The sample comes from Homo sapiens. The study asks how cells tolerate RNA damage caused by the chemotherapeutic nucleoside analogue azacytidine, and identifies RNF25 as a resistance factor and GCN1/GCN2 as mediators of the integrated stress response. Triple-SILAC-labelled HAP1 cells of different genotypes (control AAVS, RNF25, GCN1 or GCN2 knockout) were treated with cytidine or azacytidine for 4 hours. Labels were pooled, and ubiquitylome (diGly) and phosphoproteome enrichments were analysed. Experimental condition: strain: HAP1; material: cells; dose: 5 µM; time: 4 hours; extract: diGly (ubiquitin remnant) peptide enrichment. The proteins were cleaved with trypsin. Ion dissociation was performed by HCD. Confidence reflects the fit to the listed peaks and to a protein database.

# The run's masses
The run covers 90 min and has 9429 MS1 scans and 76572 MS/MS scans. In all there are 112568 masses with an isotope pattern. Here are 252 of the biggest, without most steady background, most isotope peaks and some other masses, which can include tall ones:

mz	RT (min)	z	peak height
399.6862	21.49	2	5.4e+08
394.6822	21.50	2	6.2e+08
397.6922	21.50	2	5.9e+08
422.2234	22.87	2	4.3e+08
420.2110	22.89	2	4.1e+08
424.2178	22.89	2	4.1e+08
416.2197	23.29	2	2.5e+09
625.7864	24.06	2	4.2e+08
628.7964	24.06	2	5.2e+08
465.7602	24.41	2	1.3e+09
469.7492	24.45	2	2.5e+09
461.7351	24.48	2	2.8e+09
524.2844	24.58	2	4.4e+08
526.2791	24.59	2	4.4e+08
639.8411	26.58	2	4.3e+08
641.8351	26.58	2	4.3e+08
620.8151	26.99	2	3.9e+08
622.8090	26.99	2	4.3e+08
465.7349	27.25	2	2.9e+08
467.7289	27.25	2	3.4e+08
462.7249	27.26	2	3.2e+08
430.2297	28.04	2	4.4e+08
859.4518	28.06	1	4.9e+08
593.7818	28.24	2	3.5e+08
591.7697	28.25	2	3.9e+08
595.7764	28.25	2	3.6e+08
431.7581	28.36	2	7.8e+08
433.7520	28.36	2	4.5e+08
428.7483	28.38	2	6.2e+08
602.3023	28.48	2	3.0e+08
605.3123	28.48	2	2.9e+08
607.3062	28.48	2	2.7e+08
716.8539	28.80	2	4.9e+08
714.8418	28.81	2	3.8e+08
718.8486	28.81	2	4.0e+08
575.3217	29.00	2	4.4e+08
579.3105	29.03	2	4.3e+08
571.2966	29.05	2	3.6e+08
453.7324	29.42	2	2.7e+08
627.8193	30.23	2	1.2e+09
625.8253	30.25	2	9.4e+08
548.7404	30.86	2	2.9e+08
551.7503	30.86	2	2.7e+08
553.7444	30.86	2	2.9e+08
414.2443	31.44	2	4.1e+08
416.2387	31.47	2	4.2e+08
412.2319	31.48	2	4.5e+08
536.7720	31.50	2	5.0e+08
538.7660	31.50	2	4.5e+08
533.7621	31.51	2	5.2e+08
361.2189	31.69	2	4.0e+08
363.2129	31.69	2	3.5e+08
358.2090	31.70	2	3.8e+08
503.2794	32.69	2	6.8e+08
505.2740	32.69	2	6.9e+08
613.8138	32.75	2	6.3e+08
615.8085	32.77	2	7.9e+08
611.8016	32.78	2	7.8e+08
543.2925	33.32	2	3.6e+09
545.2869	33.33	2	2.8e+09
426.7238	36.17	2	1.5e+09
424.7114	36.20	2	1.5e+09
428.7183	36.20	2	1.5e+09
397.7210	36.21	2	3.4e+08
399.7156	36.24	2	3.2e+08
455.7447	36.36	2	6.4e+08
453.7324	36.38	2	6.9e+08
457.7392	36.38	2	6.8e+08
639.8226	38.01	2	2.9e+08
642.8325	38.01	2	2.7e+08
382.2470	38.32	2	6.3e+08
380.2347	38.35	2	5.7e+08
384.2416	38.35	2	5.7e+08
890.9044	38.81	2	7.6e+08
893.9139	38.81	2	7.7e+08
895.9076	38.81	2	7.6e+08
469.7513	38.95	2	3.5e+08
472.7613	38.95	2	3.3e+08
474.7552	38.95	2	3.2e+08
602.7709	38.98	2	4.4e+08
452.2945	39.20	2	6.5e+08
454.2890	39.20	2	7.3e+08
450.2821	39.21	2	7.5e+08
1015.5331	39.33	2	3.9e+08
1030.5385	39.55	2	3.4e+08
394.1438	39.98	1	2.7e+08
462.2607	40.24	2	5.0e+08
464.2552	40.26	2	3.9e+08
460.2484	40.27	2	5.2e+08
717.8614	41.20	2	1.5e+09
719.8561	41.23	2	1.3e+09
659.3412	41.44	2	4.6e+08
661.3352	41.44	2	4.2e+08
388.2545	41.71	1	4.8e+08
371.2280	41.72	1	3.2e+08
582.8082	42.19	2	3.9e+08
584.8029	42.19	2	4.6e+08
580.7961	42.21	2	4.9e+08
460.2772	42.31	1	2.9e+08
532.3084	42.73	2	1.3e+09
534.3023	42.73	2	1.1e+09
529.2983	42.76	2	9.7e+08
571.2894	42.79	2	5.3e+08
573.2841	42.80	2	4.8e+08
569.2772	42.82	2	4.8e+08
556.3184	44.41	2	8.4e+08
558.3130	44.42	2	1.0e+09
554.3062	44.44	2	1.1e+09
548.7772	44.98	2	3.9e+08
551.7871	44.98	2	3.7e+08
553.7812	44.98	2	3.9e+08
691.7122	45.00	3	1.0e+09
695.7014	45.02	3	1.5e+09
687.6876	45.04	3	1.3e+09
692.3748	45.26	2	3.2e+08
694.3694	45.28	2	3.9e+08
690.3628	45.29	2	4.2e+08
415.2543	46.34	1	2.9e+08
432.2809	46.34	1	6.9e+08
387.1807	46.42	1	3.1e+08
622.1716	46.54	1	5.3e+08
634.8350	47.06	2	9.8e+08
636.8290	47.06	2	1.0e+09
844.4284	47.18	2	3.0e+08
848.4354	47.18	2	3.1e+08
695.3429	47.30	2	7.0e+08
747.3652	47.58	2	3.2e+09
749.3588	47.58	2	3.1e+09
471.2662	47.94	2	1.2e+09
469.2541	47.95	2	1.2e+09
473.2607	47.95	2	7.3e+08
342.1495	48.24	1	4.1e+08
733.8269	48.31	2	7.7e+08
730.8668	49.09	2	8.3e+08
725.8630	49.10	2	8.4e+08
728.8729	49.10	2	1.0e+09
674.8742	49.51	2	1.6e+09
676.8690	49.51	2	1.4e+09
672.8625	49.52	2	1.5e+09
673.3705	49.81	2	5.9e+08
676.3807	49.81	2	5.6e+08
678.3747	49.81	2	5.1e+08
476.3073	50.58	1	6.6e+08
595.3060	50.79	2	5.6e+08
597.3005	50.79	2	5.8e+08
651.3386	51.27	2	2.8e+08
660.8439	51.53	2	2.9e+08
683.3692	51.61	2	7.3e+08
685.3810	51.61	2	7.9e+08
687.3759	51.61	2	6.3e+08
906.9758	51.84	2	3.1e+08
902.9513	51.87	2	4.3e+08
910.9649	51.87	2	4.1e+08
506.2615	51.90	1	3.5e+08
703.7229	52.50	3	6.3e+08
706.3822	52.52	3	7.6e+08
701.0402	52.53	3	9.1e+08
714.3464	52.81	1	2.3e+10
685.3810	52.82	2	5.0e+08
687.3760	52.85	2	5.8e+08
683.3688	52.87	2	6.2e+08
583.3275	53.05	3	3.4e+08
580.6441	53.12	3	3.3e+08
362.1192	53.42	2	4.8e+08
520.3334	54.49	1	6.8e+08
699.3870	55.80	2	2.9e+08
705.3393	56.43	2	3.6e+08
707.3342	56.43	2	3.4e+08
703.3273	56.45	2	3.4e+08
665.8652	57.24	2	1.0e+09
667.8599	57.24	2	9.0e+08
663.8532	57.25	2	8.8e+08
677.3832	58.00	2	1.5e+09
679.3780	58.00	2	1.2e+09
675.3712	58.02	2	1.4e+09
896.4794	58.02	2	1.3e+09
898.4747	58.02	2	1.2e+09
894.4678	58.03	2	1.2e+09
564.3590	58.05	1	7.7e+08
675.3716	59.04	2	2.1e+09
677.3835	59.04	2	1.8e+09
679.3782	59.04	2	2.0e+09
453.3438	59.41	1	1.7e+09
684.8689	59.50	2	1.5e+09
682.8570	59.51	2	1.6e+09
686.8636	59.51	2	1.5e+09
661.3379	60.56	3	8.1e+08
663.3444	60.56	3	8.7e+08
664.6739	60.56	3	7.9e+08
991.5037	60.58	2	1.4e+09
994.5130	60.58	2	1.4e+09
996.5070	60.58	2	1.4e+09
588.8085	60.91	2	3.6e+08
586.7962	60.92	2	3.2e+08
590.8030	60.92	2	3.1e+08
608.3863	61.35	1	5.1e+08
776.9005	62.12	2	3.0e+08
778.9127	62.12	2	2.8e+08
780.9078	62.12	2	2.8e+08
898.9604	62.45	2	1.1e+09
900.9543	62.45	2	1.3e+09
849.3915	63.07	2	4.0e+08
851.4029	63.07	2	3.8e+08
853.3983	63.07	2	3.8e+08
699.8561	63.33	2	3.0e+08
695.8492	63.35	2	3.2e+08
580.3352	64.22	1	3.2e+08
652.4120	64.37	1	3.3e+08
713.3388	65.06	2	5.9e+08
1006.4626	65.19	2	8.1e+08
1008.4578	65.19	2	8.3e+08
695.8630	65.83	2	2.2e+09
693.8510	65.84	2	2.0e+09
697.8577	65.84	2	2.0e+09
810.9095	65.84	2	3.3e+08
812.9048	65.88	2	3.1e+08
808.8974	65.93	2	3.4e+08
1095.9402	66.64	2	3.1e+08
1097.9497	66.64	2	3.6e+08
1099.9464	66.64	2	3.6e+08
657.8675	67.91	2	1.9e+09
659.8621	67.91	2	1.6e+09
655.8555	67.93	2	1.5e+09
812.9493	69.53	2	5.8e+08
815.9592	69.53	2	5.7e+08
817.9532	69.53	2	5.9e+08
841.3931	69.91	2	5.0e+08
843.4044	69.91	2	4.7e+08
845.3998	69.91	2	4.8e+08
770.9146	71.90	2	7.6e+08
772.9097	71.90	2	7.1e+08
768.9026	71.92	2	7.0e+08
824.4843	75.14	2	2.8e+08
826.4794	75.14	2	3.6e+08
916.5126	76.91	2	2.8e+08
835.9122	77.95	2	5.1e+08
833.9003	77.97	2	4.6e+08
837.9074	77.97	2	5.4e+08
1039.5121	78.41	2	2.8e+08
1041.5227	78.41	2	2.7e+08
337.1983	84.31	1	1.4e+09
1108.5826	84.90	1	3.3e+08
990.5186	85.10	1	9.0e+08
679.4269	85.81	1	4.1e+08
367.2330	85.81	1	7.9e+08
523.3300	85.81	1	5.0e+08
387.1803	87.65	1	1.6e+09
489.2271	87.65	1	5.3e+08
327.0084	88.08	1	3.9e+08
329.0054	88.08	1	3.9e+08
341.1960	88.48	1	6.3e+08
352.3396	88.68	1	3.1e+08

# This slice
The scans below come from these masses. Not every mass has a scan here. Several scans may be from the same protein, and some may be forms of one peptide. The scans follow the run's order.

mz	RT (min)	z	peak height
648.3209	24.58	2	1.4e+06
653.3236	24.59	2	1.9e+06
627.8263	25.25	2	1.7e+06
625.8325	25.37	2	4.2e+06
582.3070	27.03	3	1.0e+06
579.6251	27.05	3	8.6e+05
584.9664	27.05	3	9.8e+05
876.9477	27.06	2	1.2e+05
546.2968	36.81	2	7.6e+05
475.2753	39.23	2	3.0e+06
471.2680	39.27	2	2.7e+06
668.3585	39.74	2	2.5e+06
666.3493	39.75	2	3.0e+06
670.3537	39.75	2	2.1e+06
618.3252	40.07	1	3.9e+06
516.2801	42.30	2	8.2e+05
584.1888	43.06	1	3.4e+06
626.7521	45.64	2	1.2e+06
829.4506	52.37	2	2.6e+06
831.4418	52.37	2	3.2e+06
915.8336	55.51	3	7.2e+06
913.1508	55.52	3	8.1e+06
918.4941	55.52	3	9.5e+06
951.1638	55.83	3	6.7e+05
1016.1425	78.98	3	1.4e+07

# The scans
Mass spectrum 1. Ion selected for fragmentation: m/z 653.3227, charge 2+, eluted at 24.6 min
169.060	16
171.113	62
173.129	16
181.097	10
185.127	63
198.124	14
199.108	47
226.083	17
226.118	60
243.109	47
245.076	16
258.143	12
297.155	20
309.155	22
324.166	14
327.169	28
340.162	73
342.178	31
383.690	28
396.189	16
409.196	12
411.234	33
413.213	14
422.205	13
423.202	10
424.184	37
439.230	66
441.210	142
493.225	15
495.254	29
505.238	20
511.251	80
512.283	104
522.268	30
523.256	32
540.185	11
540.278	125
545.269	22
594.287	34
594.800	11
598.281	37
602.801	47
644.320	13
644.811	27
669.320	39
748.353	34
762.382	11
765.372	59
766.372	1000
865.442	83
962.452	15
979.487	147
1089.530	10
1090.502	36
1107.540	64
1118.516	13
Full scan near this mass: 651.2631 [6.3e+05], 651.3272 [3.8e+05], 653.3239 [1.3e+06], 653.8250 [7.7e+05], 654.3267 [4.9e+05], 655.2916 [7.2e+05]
Peptide matches:
1. TPQNVPASPGGDR[Label:13C(6)15N(4)], probability 99%
Fragment ions:
185.127  y1
511.251  y5
598.281  y6
669.320  y7
766.372  y8
383.690  y8^2
865.442  y9
979.487  y10
1107.540  y11
602.801  y12^2
199.108  b2
327.169  b3
441.210  b4
540.278  b5
396.189  y4-H2O
962.452  y10-NH3
1089.530  y11-H2O
545.269  y11-H2O^2
594.287  y12-NH3^2
181.097  b2-H2O
309.155  b3-H2O
423.202  b4-H2O
424.184  b4-NH3
522.268  b5-H2O
523.256  b5-NH3
171.113  a2
413.213  a4
512.283  a5
644.320  parent-H2O^2
644.811  parent-NH3^2
198.124  int. PQ-CO
226.118  int. PQ
243.109  int. QN
340.162  int. PQN
342.178  int. QNV
439.230  int. PQNV

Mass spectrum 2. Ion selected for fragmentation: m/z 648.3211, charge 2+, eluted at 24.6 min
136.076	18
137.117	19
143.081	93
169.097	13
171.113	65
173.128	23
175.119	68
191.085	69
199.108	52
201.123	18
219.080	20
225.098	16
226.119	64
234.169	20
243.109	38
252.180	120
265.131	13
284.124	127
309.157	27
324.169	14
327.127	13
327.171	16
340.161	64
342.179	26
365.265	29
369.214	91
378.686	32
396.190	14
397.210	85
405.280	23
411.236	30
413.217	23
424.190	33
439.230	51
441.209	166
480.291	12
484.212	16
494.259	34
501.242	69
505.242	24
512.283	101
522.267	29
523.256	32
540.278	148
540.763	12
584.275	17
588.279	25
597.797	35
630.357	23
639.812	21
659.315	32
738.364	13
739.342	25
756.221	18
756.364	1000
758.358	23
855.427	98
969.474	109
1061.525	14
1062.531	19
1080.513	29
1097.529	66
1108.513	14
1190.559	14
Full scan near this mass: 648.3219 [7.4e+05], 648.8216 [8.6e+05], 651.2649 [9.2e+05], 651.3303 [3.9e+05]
Compared with scan 1, this peptide measures about 10.00 Da lighter. Shared peaks include scan 1's b2, b3, b4 and b5. Moved by the same mass: that scan's y1 to 175.119, y5 to 501.242, y6 to 588.279, y7 to 659.315, y8 to 756.364.
Peptide matches:
1. TPQNVPASPGGDR, probability 99%
Fragment ions:
175.119  y1
501.242  y5
588.279  y6
659.315  y7
756.364  y8
378.686  y8^2
855.427  y9
969.474  y10
1097.529  y11
597.797  y12^2
199.108  b2
327.171  b3
441.209  b4
540.278  b5
484.212  y5-NH3
739.342  y8-NH3
1080.513  y11-NH3
309.157  b3-H2O
522.267  b5-H2O
523.256  b5-NH3
171.113  a2
413.217  a4
512.283  a5
639.812  parent-NH3^2
169.097  int. PA
226.119  int. PQ
243.109  int. QN
340.161  int. PQN
342.179  int. QNV
439.230  int. PQNV

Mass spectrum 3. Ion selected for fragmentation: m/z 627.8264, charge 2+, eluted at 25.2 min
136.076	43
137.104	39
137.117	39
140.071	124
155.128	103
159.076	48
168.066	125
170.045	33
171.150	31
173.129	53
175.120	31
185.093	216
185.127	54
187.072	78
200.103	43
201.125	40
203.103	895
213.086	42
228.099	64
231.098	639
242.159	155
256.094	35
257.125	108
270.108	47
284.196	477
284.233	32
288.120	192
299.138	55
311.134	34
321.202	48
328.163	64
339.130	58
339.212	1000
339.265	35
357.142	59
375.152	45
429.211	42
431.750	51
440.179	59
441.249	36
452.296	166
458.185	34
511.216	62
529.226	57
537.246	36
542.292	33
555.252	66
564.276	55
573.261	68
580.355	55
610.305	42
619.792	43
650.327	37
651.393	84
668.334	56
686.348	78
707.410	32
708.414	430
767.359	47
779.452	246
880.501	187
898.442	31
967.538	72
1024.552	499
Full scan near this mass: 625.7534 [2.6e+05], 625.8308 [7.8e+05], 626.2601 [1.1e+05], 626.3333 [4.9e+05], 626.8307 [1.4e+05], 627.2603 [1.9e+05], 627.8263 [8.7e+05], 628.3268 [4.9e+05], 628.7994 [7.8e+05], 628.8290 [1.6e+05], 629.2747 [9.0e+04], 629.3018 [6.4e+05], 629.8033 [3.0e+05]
Peptide matches:
1. TEGSTAGAQIPSK[Label:13C(6)15N(2)], probability 99%
Fragment ions:
155.128  y1
242.159  y2
339.212  y3
452.296  y4
580.355  y5
651.393  y6
708.414  y7
779.452  y8
880.501  y9
967.538  y10
1024.552  y11
231.098  b2
288.120  b3
375.152  b4
137.117  y1-H2O
321.202  y3-H2O
431.750  y9-H2O^2
213.086  b2-H2O
270.108  b3-H2O
357.142  b4-H2O
458.185  b5-H2O
529.226  b6-H2O
203.103  a2
159.076  int. EG-CO
185.093  int. PS
187.072  int. EG
200.103  int. AQ
257.125  int. GAQ
328.163  int. AGAQ

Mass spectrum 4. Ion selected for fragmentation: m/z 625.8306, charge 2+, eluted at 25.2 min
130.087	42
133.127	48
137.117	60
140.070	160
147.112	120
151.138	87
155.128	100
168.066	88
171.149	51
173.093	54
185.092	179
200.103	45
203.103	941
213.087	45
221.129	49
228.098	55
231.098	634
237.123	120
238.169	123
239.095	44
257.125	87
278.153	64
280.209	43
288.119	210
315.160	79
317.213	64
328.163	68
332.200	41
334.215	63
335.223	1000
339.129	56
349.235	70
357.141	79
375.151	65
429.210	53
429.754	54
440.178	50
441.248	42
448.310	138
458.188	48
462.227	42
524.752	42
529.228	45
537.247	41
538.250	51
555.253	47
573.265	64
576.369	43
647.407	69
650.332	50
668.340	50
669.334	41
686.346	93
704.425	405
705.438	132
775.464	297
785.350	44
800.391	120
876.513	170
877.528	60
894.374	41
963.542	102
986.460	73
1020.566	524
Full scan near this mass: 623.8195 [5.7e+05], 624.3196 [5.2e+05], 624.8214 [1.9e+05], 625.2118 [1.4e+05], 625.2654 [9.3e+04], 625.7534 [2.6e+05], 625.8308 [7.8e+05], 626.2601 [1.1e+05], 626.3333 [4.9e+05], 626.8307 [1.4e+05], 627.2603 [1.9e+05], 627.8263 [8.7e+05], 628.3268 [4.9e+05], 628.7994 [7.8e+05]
Compared with scan 3, this peptide measures about 3.99 Da lighter. Shared peaks include scan 3's b2, b3 and b4. Shifted by that mass: that scan's y1 to 151.138, y2 to 238.169, y3 to 335.223, y4 to 448.310, y5 to 576.369.
Peptide matches:
1. TEGSTAGAQIPSK[Label:2H(4)], probability 99%
Fragment ions:
151.138  y1
238.169  y2
335.223  y3
448.310  y4
576.369  y5
647.407  y6
704.425  y7
775.464  y8
876.513  y9
963.542  y10
1020.566  y11
231.098  b2
288.119  b3
375.151  b4
133.127  y1-H2O
317.213  y3-H2O
429.754  y9-H2O^2
213.087  b2-H2O
357.141  b4-H2O
458.188  b5-H2O
529.228  b6-H2O
785.350  b9-H2O
203.103  a2
173.093  int. TA
185.092  int. PS
200.103  int. AQ
257.125  int. GAQ
328.163  int. AGAQ

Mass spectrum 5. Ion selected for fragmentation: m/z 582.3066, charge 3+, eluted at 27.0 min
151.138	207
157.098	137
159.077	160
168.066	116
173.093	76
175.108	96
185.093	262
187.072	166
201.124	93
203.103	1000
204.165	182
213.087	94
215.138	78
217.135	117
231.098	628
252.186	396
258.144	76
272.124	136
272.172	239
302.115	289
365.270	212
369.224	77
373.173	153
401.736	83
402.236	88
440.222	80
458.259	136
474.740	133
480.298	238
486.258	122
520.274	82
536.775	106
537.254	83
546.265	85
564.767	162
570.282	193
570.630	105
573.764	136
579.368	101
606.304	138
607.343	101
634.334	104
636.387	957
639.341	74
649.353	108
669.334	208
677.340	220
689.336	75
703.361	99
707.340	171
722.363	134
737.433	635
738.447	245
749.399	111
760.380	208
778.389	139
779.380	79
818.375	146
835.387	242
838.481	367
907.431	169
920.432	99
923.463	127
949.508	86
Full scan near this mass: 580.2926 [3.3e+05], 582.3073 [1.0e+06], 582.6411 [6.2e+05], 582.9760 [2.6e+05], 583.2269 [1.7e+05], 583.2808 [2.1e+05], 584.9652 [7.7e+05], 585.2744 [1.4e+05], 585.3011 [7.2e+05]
Peptide matches:
1. TEAK[Label:2H(4)]EASGETTGVDITK[Label:2H(4)], probability 99%
Fragment ions:
151.138  y1
252.186  y2
365.270  y3
480.298  y4
579.368  y5
636.387  y6
737.433  y7
369.224  y7^2
838.481  y8
231.098  b2
634.334  b6
778.389  b8
907.431  b9
949.508  y9-H2O
749.399  y15-NH3^2
213.087  b2-H2O
703.361  b7-H2O
760.380  b8-H2O
203.103  a2
157.098  int. GV
159.077  int. AS
187.072  int. GE
204.165  int. AK[Label:2H(4)]
215.138  int. IT
258.144  int. TGV
272.124  int. GVD
373.173  int. TGVD

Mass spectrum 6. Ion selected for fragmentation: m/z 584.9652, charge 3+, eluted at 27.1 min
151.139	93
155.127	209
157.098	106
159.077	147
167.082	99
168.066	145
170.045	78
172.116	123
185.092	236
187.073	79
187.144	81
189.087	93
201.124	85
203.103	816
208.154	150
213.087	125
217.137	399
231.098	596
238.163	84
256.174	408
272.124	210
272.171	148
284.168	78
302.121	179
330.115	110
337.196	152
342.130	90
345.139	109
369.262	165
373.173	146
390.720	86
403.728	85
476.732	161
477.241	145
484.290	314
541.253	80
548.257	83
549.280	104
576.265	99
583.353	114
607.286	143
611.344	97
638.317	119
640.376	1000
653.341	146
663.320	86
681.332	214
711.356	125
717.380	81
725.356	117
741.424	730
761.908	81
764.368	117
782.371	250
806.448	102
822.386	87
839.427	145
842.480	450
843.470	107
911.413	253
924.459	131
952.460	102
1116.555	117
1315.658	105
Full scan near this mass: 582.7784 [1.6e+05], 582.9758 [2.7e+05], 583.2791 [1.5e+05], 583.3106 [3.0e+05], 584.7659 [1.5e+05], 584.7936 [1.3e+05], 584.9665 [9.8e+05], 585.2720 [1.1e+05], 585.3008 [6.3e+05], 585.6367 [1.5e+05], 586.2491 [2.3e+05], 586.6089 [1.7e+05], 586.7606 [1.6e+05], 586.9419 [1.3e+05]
Peptide matches:
1. TEAK[Label:13C(6)15N(2)]EASGETTGVDITK[Label:13C(6)15N(2)], probability 99%
Fragment ions:
155.127  y1
256.174  y2
369.262  y3
484.290  y4
583.353  y5
640.376  y6
741.424  y7
842.480  y8
1315.658  y13
761.908  y15^2
231.098  b2
638.317  b6
725.356  b7
782.371  b8
911.413  b9
238.163  y2-H2O
717.380  y14-H2O^2
213.087  b2-H2O
549.280  b5-H2O
764.368  b8-H2O
548.257  b11-H2O^2
203.103  a2
157.098  int. GV
159.077  int. AS
187.073  int. GE
208.154  int. AK[Label:13C(6)15N(2)]
272.124  int. GVD
337.196  int. EAK[Label:13C(6)15N(2)]
345.139  int. EASG
373.173  int. TGVD

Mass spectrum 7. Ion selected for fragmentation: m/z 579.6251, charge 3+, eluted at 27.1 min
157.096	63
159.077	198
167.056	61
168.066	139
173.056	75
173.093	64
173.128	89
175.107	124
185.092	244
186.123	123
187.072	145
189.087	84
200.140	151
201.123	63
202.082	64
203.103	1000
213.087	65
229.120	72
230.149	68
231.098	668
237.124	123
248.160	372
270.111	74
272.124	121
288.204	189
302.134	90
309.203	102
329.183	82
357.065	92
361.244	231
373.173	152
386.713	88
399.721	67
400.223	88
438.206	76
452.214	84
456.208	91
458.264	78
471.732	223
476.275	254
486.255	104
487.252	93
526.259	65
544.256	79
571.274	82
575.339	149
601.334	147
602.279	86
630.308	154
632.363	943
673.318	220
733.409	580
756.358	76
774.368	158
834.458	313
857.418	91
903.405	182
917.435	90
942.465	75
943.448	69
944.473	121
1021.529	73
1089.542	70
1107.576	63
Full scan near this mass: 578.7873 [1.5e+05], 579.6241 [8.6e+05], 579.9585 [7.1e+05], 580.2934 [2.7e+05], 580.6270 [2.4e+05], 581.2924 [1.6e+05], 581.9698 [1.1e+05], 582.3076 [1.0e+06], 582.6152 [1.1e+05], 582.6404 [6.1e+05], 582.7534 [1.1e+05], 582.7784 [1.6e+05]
Peptide matches:
1. TEAKEASGETTGVDITK, probability 99%
Fragment ions:
248.160  y2
361.244  y3
476.275  y4
575.339  y5
632.363  y6
733.409  y7
834.458  y8
231.098  b2
302.134  b3
630.308  b6
774.368  b8
903.405  b9
230.149  y2-H2O
458.264  y4-H2O
1089.542  y11-H2O
213.087  b2-H2O
756.358  b8-H2O
544.256  b11-H2O^2
203.103  a2
157.096  int. GV
159.077  int. AS
187.072  int. GE
200.140  int. AK
201.123  int. DI-CO
229.120  int. DI
272.124  int. GVD
329.183  int. EAK
373.173  int. TGVD

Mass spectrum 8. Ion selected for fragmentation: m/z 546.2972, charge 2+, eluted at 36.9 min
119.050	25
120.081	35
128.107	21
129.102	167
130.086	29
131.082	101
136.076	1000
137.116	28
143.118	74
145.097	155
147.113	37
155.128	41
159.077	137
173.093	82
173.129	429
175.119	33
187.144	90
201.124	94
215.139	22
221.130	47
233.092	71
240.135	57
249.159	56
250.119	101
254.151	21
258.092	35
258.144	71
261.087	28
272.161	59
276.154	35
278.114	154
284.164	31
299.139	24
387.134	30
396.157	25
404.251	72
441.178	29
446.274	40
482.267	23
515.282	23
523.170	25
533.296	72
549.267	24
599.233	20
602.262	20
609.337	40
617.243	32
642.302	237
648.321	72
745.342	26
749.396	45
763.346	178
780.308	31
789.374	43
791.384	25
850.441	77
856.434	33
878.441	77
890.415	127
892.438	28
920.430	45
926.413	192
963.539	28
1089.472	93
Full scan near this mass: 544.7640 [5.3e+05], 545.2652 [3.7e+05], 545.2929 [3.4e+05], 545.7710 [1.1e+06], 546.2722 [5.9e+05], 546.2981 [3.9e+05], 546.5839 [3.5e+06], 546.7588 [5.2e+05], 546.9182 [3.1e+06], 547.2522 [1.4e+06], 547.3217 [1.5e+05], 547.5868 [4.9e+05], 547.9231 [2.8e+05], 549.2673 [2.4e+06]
Peptide matches: no peptide assigned

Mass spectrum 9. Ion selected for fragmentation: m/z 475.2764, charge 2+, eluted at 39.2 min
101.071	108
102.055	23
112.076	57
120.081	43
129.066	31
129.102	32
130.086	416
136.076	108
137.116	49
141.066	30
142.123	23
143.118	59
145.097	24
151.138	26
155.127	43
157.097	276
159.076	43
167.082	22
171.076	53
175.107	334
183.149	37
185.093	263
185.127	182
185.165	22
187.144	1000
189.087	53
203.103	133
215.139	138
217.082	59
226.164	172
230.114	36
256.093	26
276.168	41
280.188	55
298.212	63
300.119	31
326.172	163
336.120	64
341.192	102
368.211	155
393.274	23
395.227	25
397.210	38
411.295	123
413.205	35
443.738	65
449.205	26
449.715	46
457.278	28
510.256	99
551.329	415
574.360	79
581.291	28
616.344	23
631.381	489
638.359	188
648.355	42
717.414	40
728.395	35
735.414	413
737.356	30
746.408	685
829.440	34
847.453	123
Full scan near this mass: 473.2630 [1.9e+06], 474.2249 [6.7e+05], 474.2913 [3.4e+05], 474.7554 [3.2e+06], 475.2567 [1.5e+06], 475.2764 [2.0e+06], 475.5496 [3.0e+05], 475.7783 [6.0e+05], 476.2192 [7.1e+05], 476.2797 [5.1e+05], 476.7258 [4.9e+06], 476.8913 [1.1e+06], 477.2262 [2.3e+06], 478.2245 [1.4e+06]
Peptide matches:
1. TLPSPIDAK[Label:13C(6)15N(2)], probability 99%
Fragment ions:
155.127  y1
226.164  y2
341.192  y3
551.329  y5
276.168  y5^2
638.359  y6
735.414  y7
368.211  y7^2
215.139  b2
137.116  y1-H2O
187.144  a2
326.172  int. PID
395.227  int. LPSP
397.210  int. PIDA
413.205  int. SPID
510.256  int. PSPID
581.291  int. PSPIDA

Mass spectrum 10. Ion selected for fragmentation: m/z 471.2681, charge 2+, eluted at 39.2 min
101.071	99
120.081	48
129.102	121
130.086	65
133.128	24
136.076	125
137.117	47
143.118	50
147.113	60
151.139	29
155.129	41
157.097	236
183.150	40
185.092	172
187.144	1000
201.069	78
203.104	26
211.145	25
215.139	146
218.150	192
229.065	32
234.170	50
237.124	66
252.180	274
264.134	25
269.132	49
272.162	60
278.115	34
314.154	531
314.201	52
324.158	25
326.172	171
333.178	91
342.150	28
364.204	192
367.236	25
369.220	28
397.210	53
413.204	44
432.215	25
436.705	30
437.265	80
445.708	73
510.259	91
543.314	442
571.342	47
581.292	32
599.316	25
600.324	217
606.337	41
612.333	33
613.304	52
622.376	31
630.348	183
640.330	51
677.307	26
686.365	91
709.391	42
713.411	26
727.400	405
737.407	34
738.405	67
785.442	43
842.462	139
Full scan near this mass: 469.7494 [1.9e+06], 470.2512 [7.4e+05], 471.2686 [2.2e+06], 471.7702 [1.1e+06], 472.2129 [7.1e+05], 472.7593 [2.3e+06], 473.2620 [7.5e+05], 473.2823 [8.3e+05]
Relative to scan 9, the neutral mass is about 8.02 Da lighter. Recurring here: scan 9's b2. Shifted by that mass, divided by the ion's charge: that scan's y1 to 147.113, y2 to 218.150, y3 to 333.178, y5 to 543.314, y5^2 to 272.162.
Peptide matches:
1. TLPSPIDAK, probability 99%
Fragment ions:
147.113  y1
218.150  y2
333.178  y3
543.314  y5
272.162  y5^2
630.348  y6
727.400  y7
364.204  y7^2
215.139  b2
129.102  y1-H2O
130.086  y1-NH3
612.333  y6-H2O
709.391  y7-H2O
187.144  a2
157.097  int. PS-CO
183.150  int. LP-CO
185.092  int. PS
211.145  int. LP
326.172  int. PID
397.210  int. PIDA
413.204  int. SPID
510.259  int. PSPID
581.292  int. PSPIDA

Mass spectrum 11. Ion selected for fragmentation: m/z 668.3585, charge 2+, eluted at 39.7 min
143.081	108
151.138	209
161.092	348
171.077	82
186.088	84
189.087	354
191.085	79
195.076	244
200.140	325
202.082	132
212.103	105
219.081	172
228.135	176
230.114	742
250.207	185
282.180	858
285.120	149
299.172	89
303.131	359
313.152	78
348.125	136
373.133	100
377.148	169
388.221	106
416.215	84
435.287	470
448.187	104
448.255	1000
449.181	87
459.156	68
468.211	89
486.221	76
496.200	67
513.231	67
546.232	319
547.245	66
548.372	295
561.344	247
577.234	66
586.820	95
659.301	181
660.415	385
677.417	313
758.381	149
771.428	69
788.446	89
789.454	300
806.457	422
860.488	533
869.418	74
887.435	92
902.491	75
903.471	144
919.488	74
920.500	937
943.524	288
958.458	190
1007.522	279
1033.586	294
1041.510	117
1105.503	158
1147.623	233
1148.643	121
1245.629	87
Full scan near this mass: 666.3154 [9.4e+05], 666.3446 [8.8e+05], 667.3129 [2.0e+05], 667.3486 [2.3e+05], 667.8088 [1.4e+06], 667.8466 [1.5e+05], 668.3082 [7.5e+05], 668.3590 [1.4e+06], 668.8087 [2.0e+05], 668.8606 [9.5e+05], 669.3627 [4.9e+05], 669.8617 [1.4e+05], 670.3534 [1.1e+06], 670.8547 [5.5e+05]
Peptide matches:
1. TSNLNEELGQVK[Label:2H(4)], probability 99%
Fragment ions:
151.138  y1
250.207  y2
435.287  y4
548.372  y5
677.417  y6
806.457  y7
920.500  y8
1033.586  y9
1147.623  y10
189.087  b2
303.131  b3
416.215  b4
659.301  b6
958.458  b9
788.446  y7-H2O
902.491  y8-H2O
903.471  y8-NH3
171.077  b2-H2O
285.120  b3-H2O
513.231  b5-NH3
161.092  a2
388.221  a4
299.172  int. LGQ
486.221  int. LNEE

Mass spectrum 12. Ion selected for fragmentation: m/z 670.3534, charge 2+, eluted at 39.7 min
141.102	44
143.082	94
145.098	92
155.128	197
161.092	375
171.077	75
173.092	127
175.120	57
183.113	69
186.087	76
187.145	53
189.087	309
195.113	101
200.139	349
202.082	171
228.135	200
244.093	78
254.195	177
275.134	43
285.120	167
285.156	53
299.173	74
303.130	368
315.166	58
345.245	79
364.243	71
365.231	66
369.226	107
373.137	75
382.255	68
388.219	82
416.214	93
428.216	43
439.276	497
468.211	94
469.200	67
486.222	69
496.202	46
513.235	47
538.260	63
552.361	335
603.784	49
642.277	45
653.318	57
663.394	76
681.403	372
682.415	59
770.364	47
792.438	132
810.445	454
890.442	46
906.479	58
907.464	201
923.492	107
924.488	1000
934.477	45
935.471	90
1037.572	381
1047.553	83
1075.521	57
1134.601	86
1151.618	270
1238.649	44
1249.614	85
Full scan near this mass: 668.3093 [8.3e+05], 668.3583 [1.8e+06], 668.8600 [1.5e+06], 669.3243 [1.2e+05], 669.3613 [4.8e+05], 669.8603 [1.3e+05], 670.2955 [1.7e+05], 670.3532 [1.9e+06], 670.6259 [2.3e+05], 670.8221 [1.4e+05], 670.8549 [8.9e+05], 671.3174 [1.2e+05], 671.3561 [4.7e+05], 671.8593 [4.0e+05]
Compared with scan 11, this peptide measures about 3.99 Da heavier. Recurring here: that scan's b2, b3 and b4. Shifted by that mass: that scan's y1 to 155.128, y2 to 254.195, y4 to 439.276, y5 to 552.361, y6 to 681.403.
Peptide matches:
1. TSNLNEELGQVK[Label:13C(6)15N(2)], probability 99%
Fragment ions:
155.128  y1
254.195  y2
382.255  y3
439.276  y4
552.361  y5
681.403  y6
810.445  y7
924.488  y8
1037.572  y9
1151.618  y10
1238.649  y11
189.087  b2
303.130  b3
416.214  b4
364.243  y3-H2O
365.231  y3-NH3
663.394  y6-H2O
792.438  y7-H2O
906.479  y8-H2O
907.464  y8-NH3
171.077  b2-H2O
285.120  b3-H2O
513.235  b5-NH3
642.277  b6-NH3
161.092  a2
275.134  a3
388.219  a4
186.087  int. GQ
200.139  int. NL-CO
202.082  int. SN
228.135  int. NL
244.093  int. NE
285.156  int. GQV
299.173  int. LGQ
315.166  int. SNL
373.137  int. NEE
428.216  int. ELGQ
486.222  int. LNEE

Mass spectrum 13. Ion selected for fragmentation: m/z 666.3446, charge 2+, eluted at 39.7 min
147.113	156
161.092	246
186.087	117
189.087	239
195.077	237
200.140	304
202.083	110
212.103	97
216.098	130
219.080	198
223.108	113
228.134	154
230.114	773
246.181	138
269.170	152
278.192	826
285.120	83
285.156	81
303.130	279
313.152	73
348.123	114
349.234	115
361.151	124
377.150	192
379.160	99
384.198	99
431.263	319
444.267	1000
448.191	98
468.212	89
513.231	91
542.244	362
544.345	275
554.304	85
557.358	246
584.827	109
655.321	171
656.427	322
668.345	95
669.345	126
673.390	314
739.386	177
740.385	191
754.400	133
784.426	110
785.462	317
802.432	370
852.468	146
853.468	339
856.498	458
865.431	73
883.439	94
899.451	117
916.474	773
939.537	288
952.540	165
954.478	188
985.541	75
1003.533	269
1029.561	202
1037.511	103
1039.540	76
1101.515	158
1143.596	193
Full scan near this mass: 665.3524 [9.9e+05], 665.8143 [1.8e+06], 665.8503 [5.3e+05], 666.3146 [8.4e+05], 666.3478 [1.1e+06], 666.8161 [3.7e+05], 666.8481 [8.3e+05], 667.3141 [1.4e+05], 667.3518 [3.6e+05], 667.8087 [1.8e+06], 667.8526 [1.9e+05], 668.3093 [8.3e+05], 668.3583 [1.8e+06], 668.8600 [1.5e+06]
Compared with scan 11, the neutral mass is about 4.03 Da lighter. Shared peaks include that scan's b2 and b3. Shifted by that mass: that scan's y1 to 147.113, y2 to 246.181, y4 to 431.263, y5 to 544.345, y6 to 673.390.
Peptide matches:
1. TSNLNEELGQVK, probability 99%
Fragment ions:
147.113  y1
246.181  y2
431.263  y4
544.345  y5
673.390  y6
802.432  y7
916.474  y8
1029.561  y9
1143.596  y10
189.087  b2
303.130  b3
784.426  y7-H2O
899.451  y8-NH3
285.120  b3-H2O
513.231  b5-NH3
161.092  a2
285.156  int. GQV

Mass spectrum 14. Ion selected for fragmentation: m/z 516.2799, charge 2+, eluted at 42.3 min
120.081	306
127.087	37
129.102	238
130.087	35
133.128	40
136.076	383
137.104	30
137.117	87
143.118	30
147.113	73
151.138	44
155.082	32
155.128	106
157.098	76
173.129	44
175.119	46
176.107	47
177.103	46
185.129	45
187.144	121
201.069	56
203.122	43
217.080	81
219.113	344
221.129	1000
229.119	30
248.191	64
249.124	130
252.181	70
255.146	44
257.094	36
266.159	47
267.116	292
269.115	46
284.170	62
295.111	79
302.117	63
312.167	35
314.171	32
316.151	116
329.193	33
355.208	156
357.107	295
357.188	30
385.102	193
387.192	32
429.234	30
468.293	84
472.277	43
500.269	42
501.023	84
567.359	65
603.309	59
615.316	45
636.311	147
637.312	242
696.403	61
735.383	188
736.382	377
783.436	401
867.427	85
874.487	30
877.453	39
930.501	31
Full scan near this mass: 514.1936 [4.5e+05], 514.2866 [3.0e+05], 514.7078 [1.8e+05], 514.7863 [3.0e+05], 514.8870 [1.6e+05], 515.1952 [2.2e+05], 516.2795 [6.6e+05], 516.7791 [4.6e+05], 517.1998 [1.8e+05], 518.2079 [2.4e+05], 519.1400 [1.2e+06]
Peptide matches:
1. TFSEVLAEK[Label:13C(6)15N(2)], probability 99%
Fragment ions:
155.128  y1
284.170  y2
355.208  y3
468.293  y4
567.359  y5
696.403  y6
783.436  y7
930.501  y8
249.124  b2
137.117  y1-H2O
266.159  y2-H2O
221.129  a2
314.171  int. LAE
316.151  int. SEV
429.234  int. SEVL
120.081  immonium F

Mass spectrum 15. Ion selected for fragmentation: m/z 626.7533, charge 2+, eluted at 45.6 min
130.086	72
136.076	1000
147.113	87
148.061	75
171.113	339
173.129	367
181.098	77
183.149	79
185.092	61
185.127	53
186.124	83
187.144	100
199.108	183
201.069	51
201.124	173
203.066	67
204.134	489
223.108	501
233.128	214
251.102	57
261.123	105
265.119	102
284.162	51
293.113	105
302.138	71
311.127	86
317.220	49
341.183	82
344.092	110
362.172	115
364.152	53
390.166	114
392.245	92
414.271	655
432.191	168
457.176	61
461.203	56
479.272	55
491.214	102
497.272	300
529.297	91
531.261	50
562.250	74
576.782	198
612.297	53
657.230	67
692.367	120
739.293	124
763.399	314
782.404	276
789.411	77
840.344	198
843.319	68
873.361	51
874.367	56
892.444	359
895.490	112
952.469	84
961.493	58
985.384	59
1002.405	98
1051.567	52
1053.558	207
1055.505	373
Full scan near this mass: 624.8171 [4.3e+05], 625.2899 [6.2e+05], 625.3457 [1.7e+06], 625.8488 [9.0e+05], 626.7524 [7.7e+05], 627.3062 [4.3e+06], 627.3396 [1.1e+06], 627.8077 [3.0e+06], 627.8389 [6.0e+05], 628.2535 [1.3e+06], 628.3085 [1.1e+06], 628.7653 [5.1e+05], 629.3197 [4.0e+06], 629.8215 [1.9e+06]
Peptide matches:
1. SYEC[+125.0477]NVC[+125.0477]GK, probability 90%
Fragment ions:
147.113  y1
204.134  y2
432.191  y3
531.261  y4
873.361  y6
1002.405  y7
251.102  b2
130.086  y1-NH3
186.124  y2-H2O
985.384  y7-NH3
223.108  a2
136.076  immonium Y
874.367  y6 M+1
Another precursor seems to contribute: TPYEAYDPIGK (2+, m/z 627.31): b2 199.108, y3 317.220, b3 362.172, y4 414.271, b4 491.214, y5 529.297, b5 562.250, y6 692.367, y7 763.399, b7 840.344, y8 892.444, y9 1055.505

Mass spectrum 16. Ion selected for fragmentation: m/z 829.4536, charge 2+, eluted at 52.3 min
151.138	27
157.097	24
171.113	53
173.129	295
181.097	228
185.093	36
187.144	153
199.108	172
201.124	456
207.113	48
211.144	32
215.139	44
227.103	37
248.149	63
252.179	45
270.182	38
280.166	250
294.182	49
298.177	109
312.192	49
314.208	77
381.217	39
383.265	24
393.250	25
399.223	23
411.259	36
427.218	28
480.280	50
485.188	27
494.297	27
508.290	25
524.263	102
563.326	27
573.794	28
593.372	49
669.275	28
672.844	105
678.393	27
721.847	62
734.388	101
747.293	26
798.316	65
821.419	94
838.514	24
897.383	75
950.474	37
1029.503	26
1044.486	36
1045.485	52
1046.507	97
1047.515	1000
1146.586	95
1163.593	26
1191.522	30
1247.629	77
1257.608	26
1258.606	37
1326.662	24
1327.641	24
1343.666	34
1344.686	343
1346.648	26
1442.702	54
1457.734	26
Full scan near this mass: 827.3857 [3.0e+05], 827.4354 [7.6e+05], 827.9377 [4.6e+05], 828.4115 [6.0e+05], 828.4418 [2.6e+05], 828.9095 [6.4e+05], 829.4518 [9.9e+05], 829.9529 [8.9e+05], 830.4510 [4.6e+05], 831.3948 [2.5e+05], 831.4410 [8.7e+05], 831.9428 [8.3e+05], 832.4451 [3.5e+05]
Peptide matches:
1. TVLPTVPESPEEEVK[Label:2H(4)], probability 90%
Fragment ions:
151.138  y1
508.290  y4
734.388  y6
821.419  y7
1047.515  y9
524.263  y9^2
1146.586  y10
573.794  y10^2
1247.629  y11
1344.686  y12
672.844  y12^2
201.124  b2
314.208  b3
411.259  b4
1029.503  y9-H2O
1326.662  y12-H2O
393.250  b4-H2O
494.297  b5-H2O
593.372  b6-H2O
173.129  a2
383.265  a4
157.097  int. SP-CO
171.113  int. PT-CO
181.097  int. PT-H2O
185.093  int. SP
199.108  int. PT
211.144  int. LP
227.103  int. PE
280.166  int. PTV-H2O
294.182  int. LPT-H2O
298.177  int. PTV
312.192  int. LPT
427.218  int. TVPE
485.188  int. PEEE
669.275  int. PESPEE

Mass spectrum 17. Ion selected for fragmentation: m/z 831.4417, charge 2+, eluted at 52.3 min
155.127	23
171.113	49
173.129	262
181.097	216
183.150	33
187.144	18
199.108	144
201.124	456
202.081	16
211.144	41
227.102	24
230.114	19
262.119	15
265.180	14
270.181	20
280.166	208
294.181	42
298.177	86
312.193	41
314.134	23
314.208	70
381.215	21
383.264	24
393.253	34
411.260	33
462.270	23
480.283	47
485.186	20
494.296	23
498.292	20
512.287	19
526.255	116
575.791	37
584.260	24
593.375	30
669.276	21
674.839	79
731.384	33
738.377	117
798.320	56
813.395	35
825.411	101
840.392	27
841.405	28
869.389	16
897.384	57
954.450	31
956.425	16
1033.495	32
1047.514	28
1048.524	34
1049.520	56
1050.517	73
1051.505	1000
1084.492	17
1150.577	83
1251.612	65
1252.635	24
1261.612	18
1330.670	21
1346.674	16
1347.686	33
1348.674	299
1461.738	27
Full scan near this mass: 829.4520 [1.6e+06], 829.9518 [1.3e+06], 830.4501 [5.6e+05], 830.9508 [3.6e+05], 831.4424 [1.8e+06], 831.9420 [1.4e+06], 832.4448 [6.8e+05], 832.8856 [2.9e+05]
Against scan 16, this peptide measures about 3.98 Da heavier. Recurring here: that scan's b2, b3 and b4. Shifted by that mass, divided by the ion's charge: scan 16's y6 to 738.377, y7 to 825.411, y9 to 1051.505, y9^2 to 526.255, y10^2 to 575.791.
Peptide matches:
1. TVLPTVPESPEEEVK[Label:13C(6)15N(2)], probability 99%
Fragment ions:
155.127  y1
738.377  y6
825.411  y7
954.450  y8
1051.505  y9
526.255  y9^2
575.791  y10^2
1251.612  y11
1348.674  y12
674.839  y12^2
731.384  y13^2
201.124  b2
314.208  b3
411.260  b4
1033.495  y9-H2O
1330.670  y12-H2O
393.253  b4-H2O
494.296  b5-H2O
173.129  a2
383.264  a4
171.113  int. PT-CO
181.097  int. PT-H2O
183.150  int. LP-CO
199.108  int. PT
211.144  int. LP
227.102  int. PE
280.166  int. PTV-H2O
294.181  int. LPT-H2O
298.177  int. PTV
312.193  int. LPT
314.134  int. PES
485.186  int. PEEE
584.260  int. PEEEV
669.276  int. PESPEE

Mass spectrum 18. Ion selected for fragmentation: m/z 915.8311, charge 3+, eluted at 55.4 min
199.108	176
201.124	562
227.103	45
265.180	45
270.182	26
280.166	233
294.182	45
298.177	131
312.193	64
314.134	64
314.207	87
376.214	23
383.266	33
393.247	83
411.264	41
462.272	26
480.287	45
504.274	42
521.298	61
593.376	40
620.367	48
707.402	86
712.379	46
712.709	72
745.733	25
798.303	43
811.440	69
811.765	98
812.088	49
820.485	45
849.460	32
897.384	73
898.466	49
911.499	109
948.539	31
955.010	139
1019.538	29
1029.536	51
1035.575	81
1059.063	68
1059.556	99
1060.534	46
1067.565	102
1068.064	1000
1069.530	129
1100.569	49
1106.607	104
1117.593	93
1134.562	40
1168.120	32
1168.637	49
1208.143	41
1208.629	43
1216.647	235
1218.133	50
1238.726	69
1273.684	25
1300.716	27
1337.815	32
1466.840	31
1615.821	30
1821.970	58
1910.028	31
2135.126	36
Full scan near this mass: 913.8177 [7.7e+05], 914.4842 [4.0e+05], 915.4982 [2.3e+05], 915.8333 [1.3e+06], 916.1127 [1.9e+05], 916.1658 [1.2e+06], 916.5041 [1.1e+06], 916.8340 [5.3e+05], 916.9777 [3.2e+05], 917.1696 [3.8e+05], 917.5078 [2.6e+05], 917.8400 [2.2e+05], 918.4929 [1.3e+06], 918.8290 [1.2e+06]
Against scan 16, the neutral mass is about 1087.58 Da heavier. Recurring here: scan 16's b2, b3 and b4. Shifted by that mass, divided by the ion's charge: that scan's y1 to 1238.726 (y11 here), y6 to 1821.970 (y16 here), y9 to 2135.126 (y19 here), y9^2 to 1068.064 (y19^2 here), y10^2 to 1117.593 (y20^2 here).
Peptide matches:
1. TVLPTVPESPEEEVK[Label:2H(4)]ASQLSVQQNK[Label:2H(4)], probability 99%
Fragment ions:
265.180  y2
393.247  y3
521.298  y4
620.367  y5
707.402  y6
820.485  y7
948.539  y8
1035.575  y9
1106.607  y10
1238.726  y11
1337.815  y12
1466.840  y13
1821.970  y16
911.499  y16^2
955.010  y17^2
1019.538  y18^2
2135.126  y19
1068.064  y19^2
1117.593  y20^2
1168.120  y21^2
1216.647  y22^2
201.124  b2
314.207  b3
411.264  b4
376.214  y3-NH3
504.274  y4-NH3
1059.063  y19-H2O^2
1059.556  y19-NH3^2
1208.143  y22-NH3^2
593.376  b6-H2O
811.440  b15-H2O^2
383.266  a4
199.108  int. PT
227.103  int. PE
280.166  int. PTV-H2O
294.182  int. LPT-H2O
298.177  int. PTV
312.193  int. LPT
314.134  int. PES

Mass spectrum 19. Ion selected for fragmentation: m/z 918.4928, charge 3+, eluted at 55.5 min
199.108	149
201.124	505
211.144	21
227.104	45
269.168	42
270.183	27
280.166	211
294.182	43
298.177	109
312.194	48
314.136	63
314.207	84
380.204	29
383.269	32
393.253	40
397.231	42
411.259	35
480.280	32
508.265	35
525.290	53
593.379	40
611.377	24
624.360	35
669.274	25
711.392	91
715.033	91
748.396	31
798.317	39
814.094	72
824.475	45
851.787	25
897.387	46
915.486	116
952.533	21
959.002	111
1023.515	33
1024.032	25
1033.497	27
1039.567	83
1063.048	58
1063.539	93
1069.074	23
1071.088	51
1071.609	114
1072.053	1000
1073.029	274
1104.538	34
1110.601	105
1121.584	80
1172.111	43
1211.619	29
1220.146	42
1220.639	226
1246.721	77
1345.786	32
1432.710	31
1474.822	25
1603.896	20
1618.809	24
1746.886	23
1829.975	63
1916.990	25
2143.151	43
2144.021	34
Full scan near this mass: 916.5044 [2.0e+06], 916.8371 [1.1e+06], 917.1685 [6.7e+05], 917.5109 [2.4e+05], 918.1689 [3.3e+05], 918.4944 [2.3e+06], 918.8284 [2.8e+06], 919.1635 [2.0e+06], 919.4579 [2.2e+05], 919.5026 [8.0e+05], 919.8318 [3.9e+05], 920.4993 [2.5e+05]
Relative to scan 17, this peptide measures about 1091.59 Da heavier. Shared peaks include that scan's b2, b3 and b4. Shifted by that mass, divided by the ion's charge: that scan's y1 to 1246.721 (y11 here), y6 to 1829.975 (y16 here), y7 to 1916.990 (y17 here), y9^2 to 1072.053 (y19^2 here), y10^2 to 1121.584 (y20^2 here).
Peptide matches:
1. TVLPTVPESPEEEVK[Label:13C(6)15N(2)]ASQLSVQQNK[Label:13C(6)15N(2)], probability 99%
Fragment ions:
269.168  y2
397.231  y3
525.290  y4
624.360  y5
711.392  y6
824.475  y7
952.533  y8
1039.567  y9
1110.601  y10
1246.721  y11
1345.786  y12
1474.822  y13
1829.975  y16
915.486  y16^2
1916.990  y17
959.002  y17^2
1023.515  y18^2
1072.053  y19^2
1121.584  y20^2
1172.111  y21^2
1220.639  y22^2
814.094  y22^3
851.787  y23^3
201.124  b2
314.207  b3
411.259  b4
611.377  b6
380.204  y3-NH3
508.265  y4-NH3
1063.048  y19-H2O^2
1063.539  y19-NH3^2
1211.619  y22-H2O^2
393.253  b4-H2O
383.269  a4
199.108  int. PT
211.144  int. LP
227.104  int. PE
280.166  int. PTV-H2O
294.182  int. LPT-H2O
298.177  int. PTV
312.194  int. LPT
314.136  int. PES
669.274  int. PESPEE

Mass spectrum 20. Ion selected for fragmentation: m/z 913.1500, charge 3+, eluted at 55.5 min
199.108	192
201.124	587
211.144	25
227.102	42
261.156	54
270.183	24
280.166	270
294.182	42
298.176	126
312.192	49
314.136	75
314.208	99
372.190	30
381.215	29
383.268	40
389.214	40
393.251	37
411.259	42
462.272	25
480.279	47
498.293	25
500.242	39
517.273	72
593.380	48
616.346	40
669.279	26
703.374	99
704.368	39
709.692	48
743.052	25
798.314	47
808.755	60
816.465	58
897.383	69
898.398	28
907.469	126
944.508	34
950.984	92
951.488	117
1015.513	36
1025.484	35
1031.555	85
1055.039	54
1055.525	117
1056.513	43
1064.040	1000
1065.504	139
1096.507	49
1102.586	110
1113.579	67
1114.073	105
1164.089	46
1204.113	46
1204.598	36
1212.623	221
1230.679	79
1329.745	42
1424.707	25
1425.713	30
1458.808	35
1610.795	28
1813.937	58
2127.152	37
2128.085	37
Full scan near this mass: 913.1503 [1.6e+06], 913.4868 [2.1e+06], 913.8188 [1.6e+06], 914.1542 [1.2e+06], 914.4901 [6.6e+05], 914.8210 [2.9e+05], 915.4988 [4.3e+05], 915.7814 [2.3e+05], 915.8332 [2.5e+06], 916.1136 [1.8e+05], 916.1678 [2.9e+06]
Against scan 18, this peptide measures about 8.04 Da lighter. The peaks in common include scan 18's b2, b3 and b4. Moved by the same mass, divided by the ion's charge: scan 18's y11 to 1230.679, y12 to 1329.745, y13 to 1458.808, y16 to 1813.937, y16^2 to 907.469.
Peptide matches:
1. TVLPTVPESPEEEVKASQLSVQQNK, probability 99%
Fragment ions:
261.156  y2
389.214  y3
517.273  y4
616.346  y5
703.374  y6
816.465  y7
944.508  y8
1031.555  y9
1102.586  y10
1230.679  y11
1329.745  y12
1458.808  y13
1813.937  y16
907.469  y16^2
950.984  y17^2
1015.513  y18^2
1064.040  y19^2
1113.579  y20^2
1164.089  y21^2
1212.623  y22^2
201.124  b2
314.208  b3
411.259  b4
372.190  y3-NH3
500.242  y4-NH3
1055.039  y19-H2O^2
1055.525  y19-NH3^2
1204.113  y22-NH3^2
393.251  b4-H2O
383.268  a4
199.108  int. PT
211.144  int. LP
227.102  int. PE
280.166  int. PTV-H2O
294.182  int. LPT-H2O
298.176  int. PTV
312.192  int. LPT
314.136  int. PES
951.488  y17^2 M+1
1114.073  y20^2 M+1

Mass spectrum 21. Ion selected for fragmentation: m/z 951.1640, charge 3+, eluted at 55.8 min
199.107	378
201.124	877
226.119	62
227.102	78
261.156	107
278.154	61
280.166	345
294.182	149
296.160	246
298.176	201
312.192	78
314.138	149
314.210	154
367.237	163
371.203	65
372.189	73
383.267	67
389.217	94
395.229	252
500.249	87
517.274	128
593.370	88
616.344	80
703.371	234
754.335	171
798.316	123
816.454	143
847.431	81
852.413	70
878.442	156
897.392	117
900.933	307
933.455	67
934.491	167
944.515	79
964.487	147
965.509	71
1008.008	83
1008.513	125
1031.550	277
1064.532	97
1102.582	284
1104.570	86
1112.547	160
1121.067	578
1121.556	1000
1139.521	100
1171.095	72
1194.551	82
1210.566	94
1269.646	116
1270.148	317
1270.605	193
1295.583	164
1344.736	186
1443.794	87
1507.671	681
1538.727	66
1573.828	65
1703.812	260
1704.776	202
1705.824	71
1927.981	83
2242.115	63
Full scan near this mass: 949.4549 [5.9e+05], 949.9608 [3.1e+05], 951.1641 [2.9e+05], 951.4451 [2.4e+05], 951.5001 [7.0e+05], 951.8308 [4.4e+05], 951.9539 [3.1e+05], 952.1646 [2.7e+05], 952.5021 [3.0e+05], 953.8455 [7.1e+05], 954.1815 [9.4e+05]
Against scan 20, this peptide measures about 114.04 Da heavier. Shared peaks include that scan's y3, y4, y5, y6, y7, y8, y9 and y10. Shifted by that mass, divided by the ion's charge: that scan's y11 to 1344.736, y12 to 1443.794, y16 to 1927.981, y16^2 to 964.487, y17^2 to 1008.008.
Peptide matches:
1. TVLPTVPESPEEEVK[GG]ASQLSVQQNK, probability 99%
Fragment ions:
261.156  y2
389.217  y3
517.274  y4
616.344  y5
703.371  y6
816.454  y7
944.515  y8
1031.550  y9
1102.582  y10
1344.736  y11
1443.794  y12
1927.981  y16
964.487  y16^2
1008.008  y17^2
1121.067  y19^2
1269.646  y22^2
201.124  b2
314.210  b3
371.203  y3-H2O
372.189  y3-NH3
500.249  y4-NH3
1112.547  y19-NH3^2
593.370  b6-H2O
280.166  int. PTV-H2O
294.182  int. LPT-H2O
298.176  int. PTV
312.192  int. LPT
314.138  int. PES
395.229  int. PTVP
1008.513  y17^2 M+1
1270.148  y22^2 M+1

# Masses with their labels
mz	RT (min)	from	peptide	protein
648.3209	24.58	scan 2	TPQNVPASPGGDR	RFX7
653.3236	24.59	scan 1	TPQNVPASPGGDR[Label:13C(6)15N(4)]	RFX7
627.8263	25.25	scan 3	TEGSTAGAQIPSK[Label:13C(6)15N(2)]	RFX7
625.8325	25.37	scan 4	TEGSTAGAQIPSK[Label:2H(4)]	RFX7
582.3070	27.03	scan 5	TEAK[Label:2H(4)]EASGETTGVDITK[Label:2H(4)]	ZC3H11A
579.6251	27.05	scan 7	TEAKEASGETTGVDITK	ZC3H11A
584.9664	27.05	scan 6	TEAK[Label:13C(6)15N(2)]EASGETTGVDITK[Label:13C(6)15N(2)]	ZC3H11A
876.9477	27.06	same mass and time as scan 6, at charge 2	TEAK[Label:13C(6)15N(2)]EASGETTGVDITK[Label:13C(6)15N(2)]	ZC3H11A
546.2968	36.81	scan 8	unknown	-
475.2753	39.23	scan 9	TLPSPIDAK[Label:13C(6)15N(2)]	RFX7
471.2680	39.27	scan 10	TLPSPIDAK	RFX7
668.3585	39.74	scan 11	TSNLNEELGQVK[Label:2H(4)]	ATP8A1 (or a close relative)
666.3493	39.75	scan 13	TSNLNEELGQVK	ATP8A1 (or a close relative)
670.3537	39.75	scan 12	TSNLNEELGQVK[Label:13C(6)15N(2)]	ATP8A1 (or a close relative)
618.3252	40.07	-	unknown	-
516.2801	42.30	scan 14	TFSEVLAEK[Label:13C(6)15N(2)]	ZC3H11A
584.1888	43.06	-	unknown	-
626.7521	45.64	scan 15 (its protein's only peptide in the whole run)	SYEC[+125.0477]NVC[+125.0477]GK	RBAK (rests on one peptide)
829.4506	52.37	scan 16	TVLPTVPESPEEEVK[Label:2H(4)]	ZC3H11A
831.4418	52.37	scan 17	TVLPTVPESPEEEVK[Label:13C(6)15N(2)]	ZC3H11A
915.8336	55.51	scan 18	TVLPTVPESPEEEVK[Label:2H(4)]ASQLSVQQNK[Label:2H(4)]	ZC3H11A
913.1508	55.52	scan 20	TVLPTVPESPEEEVKASQLSVQQNK	ZC3H11A
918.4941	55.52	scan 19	TVLPTVPESPEEEVK[Label:13C(6)15N(2)]ASQLSVQQNK[Label:13C(6)15N(2)]	ZC3H11A
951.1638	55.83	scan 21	TVLPTVPESPEEEVK[GG]ASQLSVQQNK	ZC3H11A
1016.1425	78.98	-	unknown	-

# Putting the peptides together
- Scans 1, 2, 3, 4, 9 and 10: 3 peptides of DNA-binding protein RFX7 (RFX7, Q2KHR2). These scans cover residues 296-304, 411-423 and 705-717 of its 1460 residues.
- Scans 5, 6, 7, 14, 16, 17, 18, 19, 20 and 21: 4 peptides of Zinc finger CCCH domain-containing protein 11A (ZC3H11A, O75152). These scans cover residues 100-124, 405-413 and 537-553 of its 810 residues.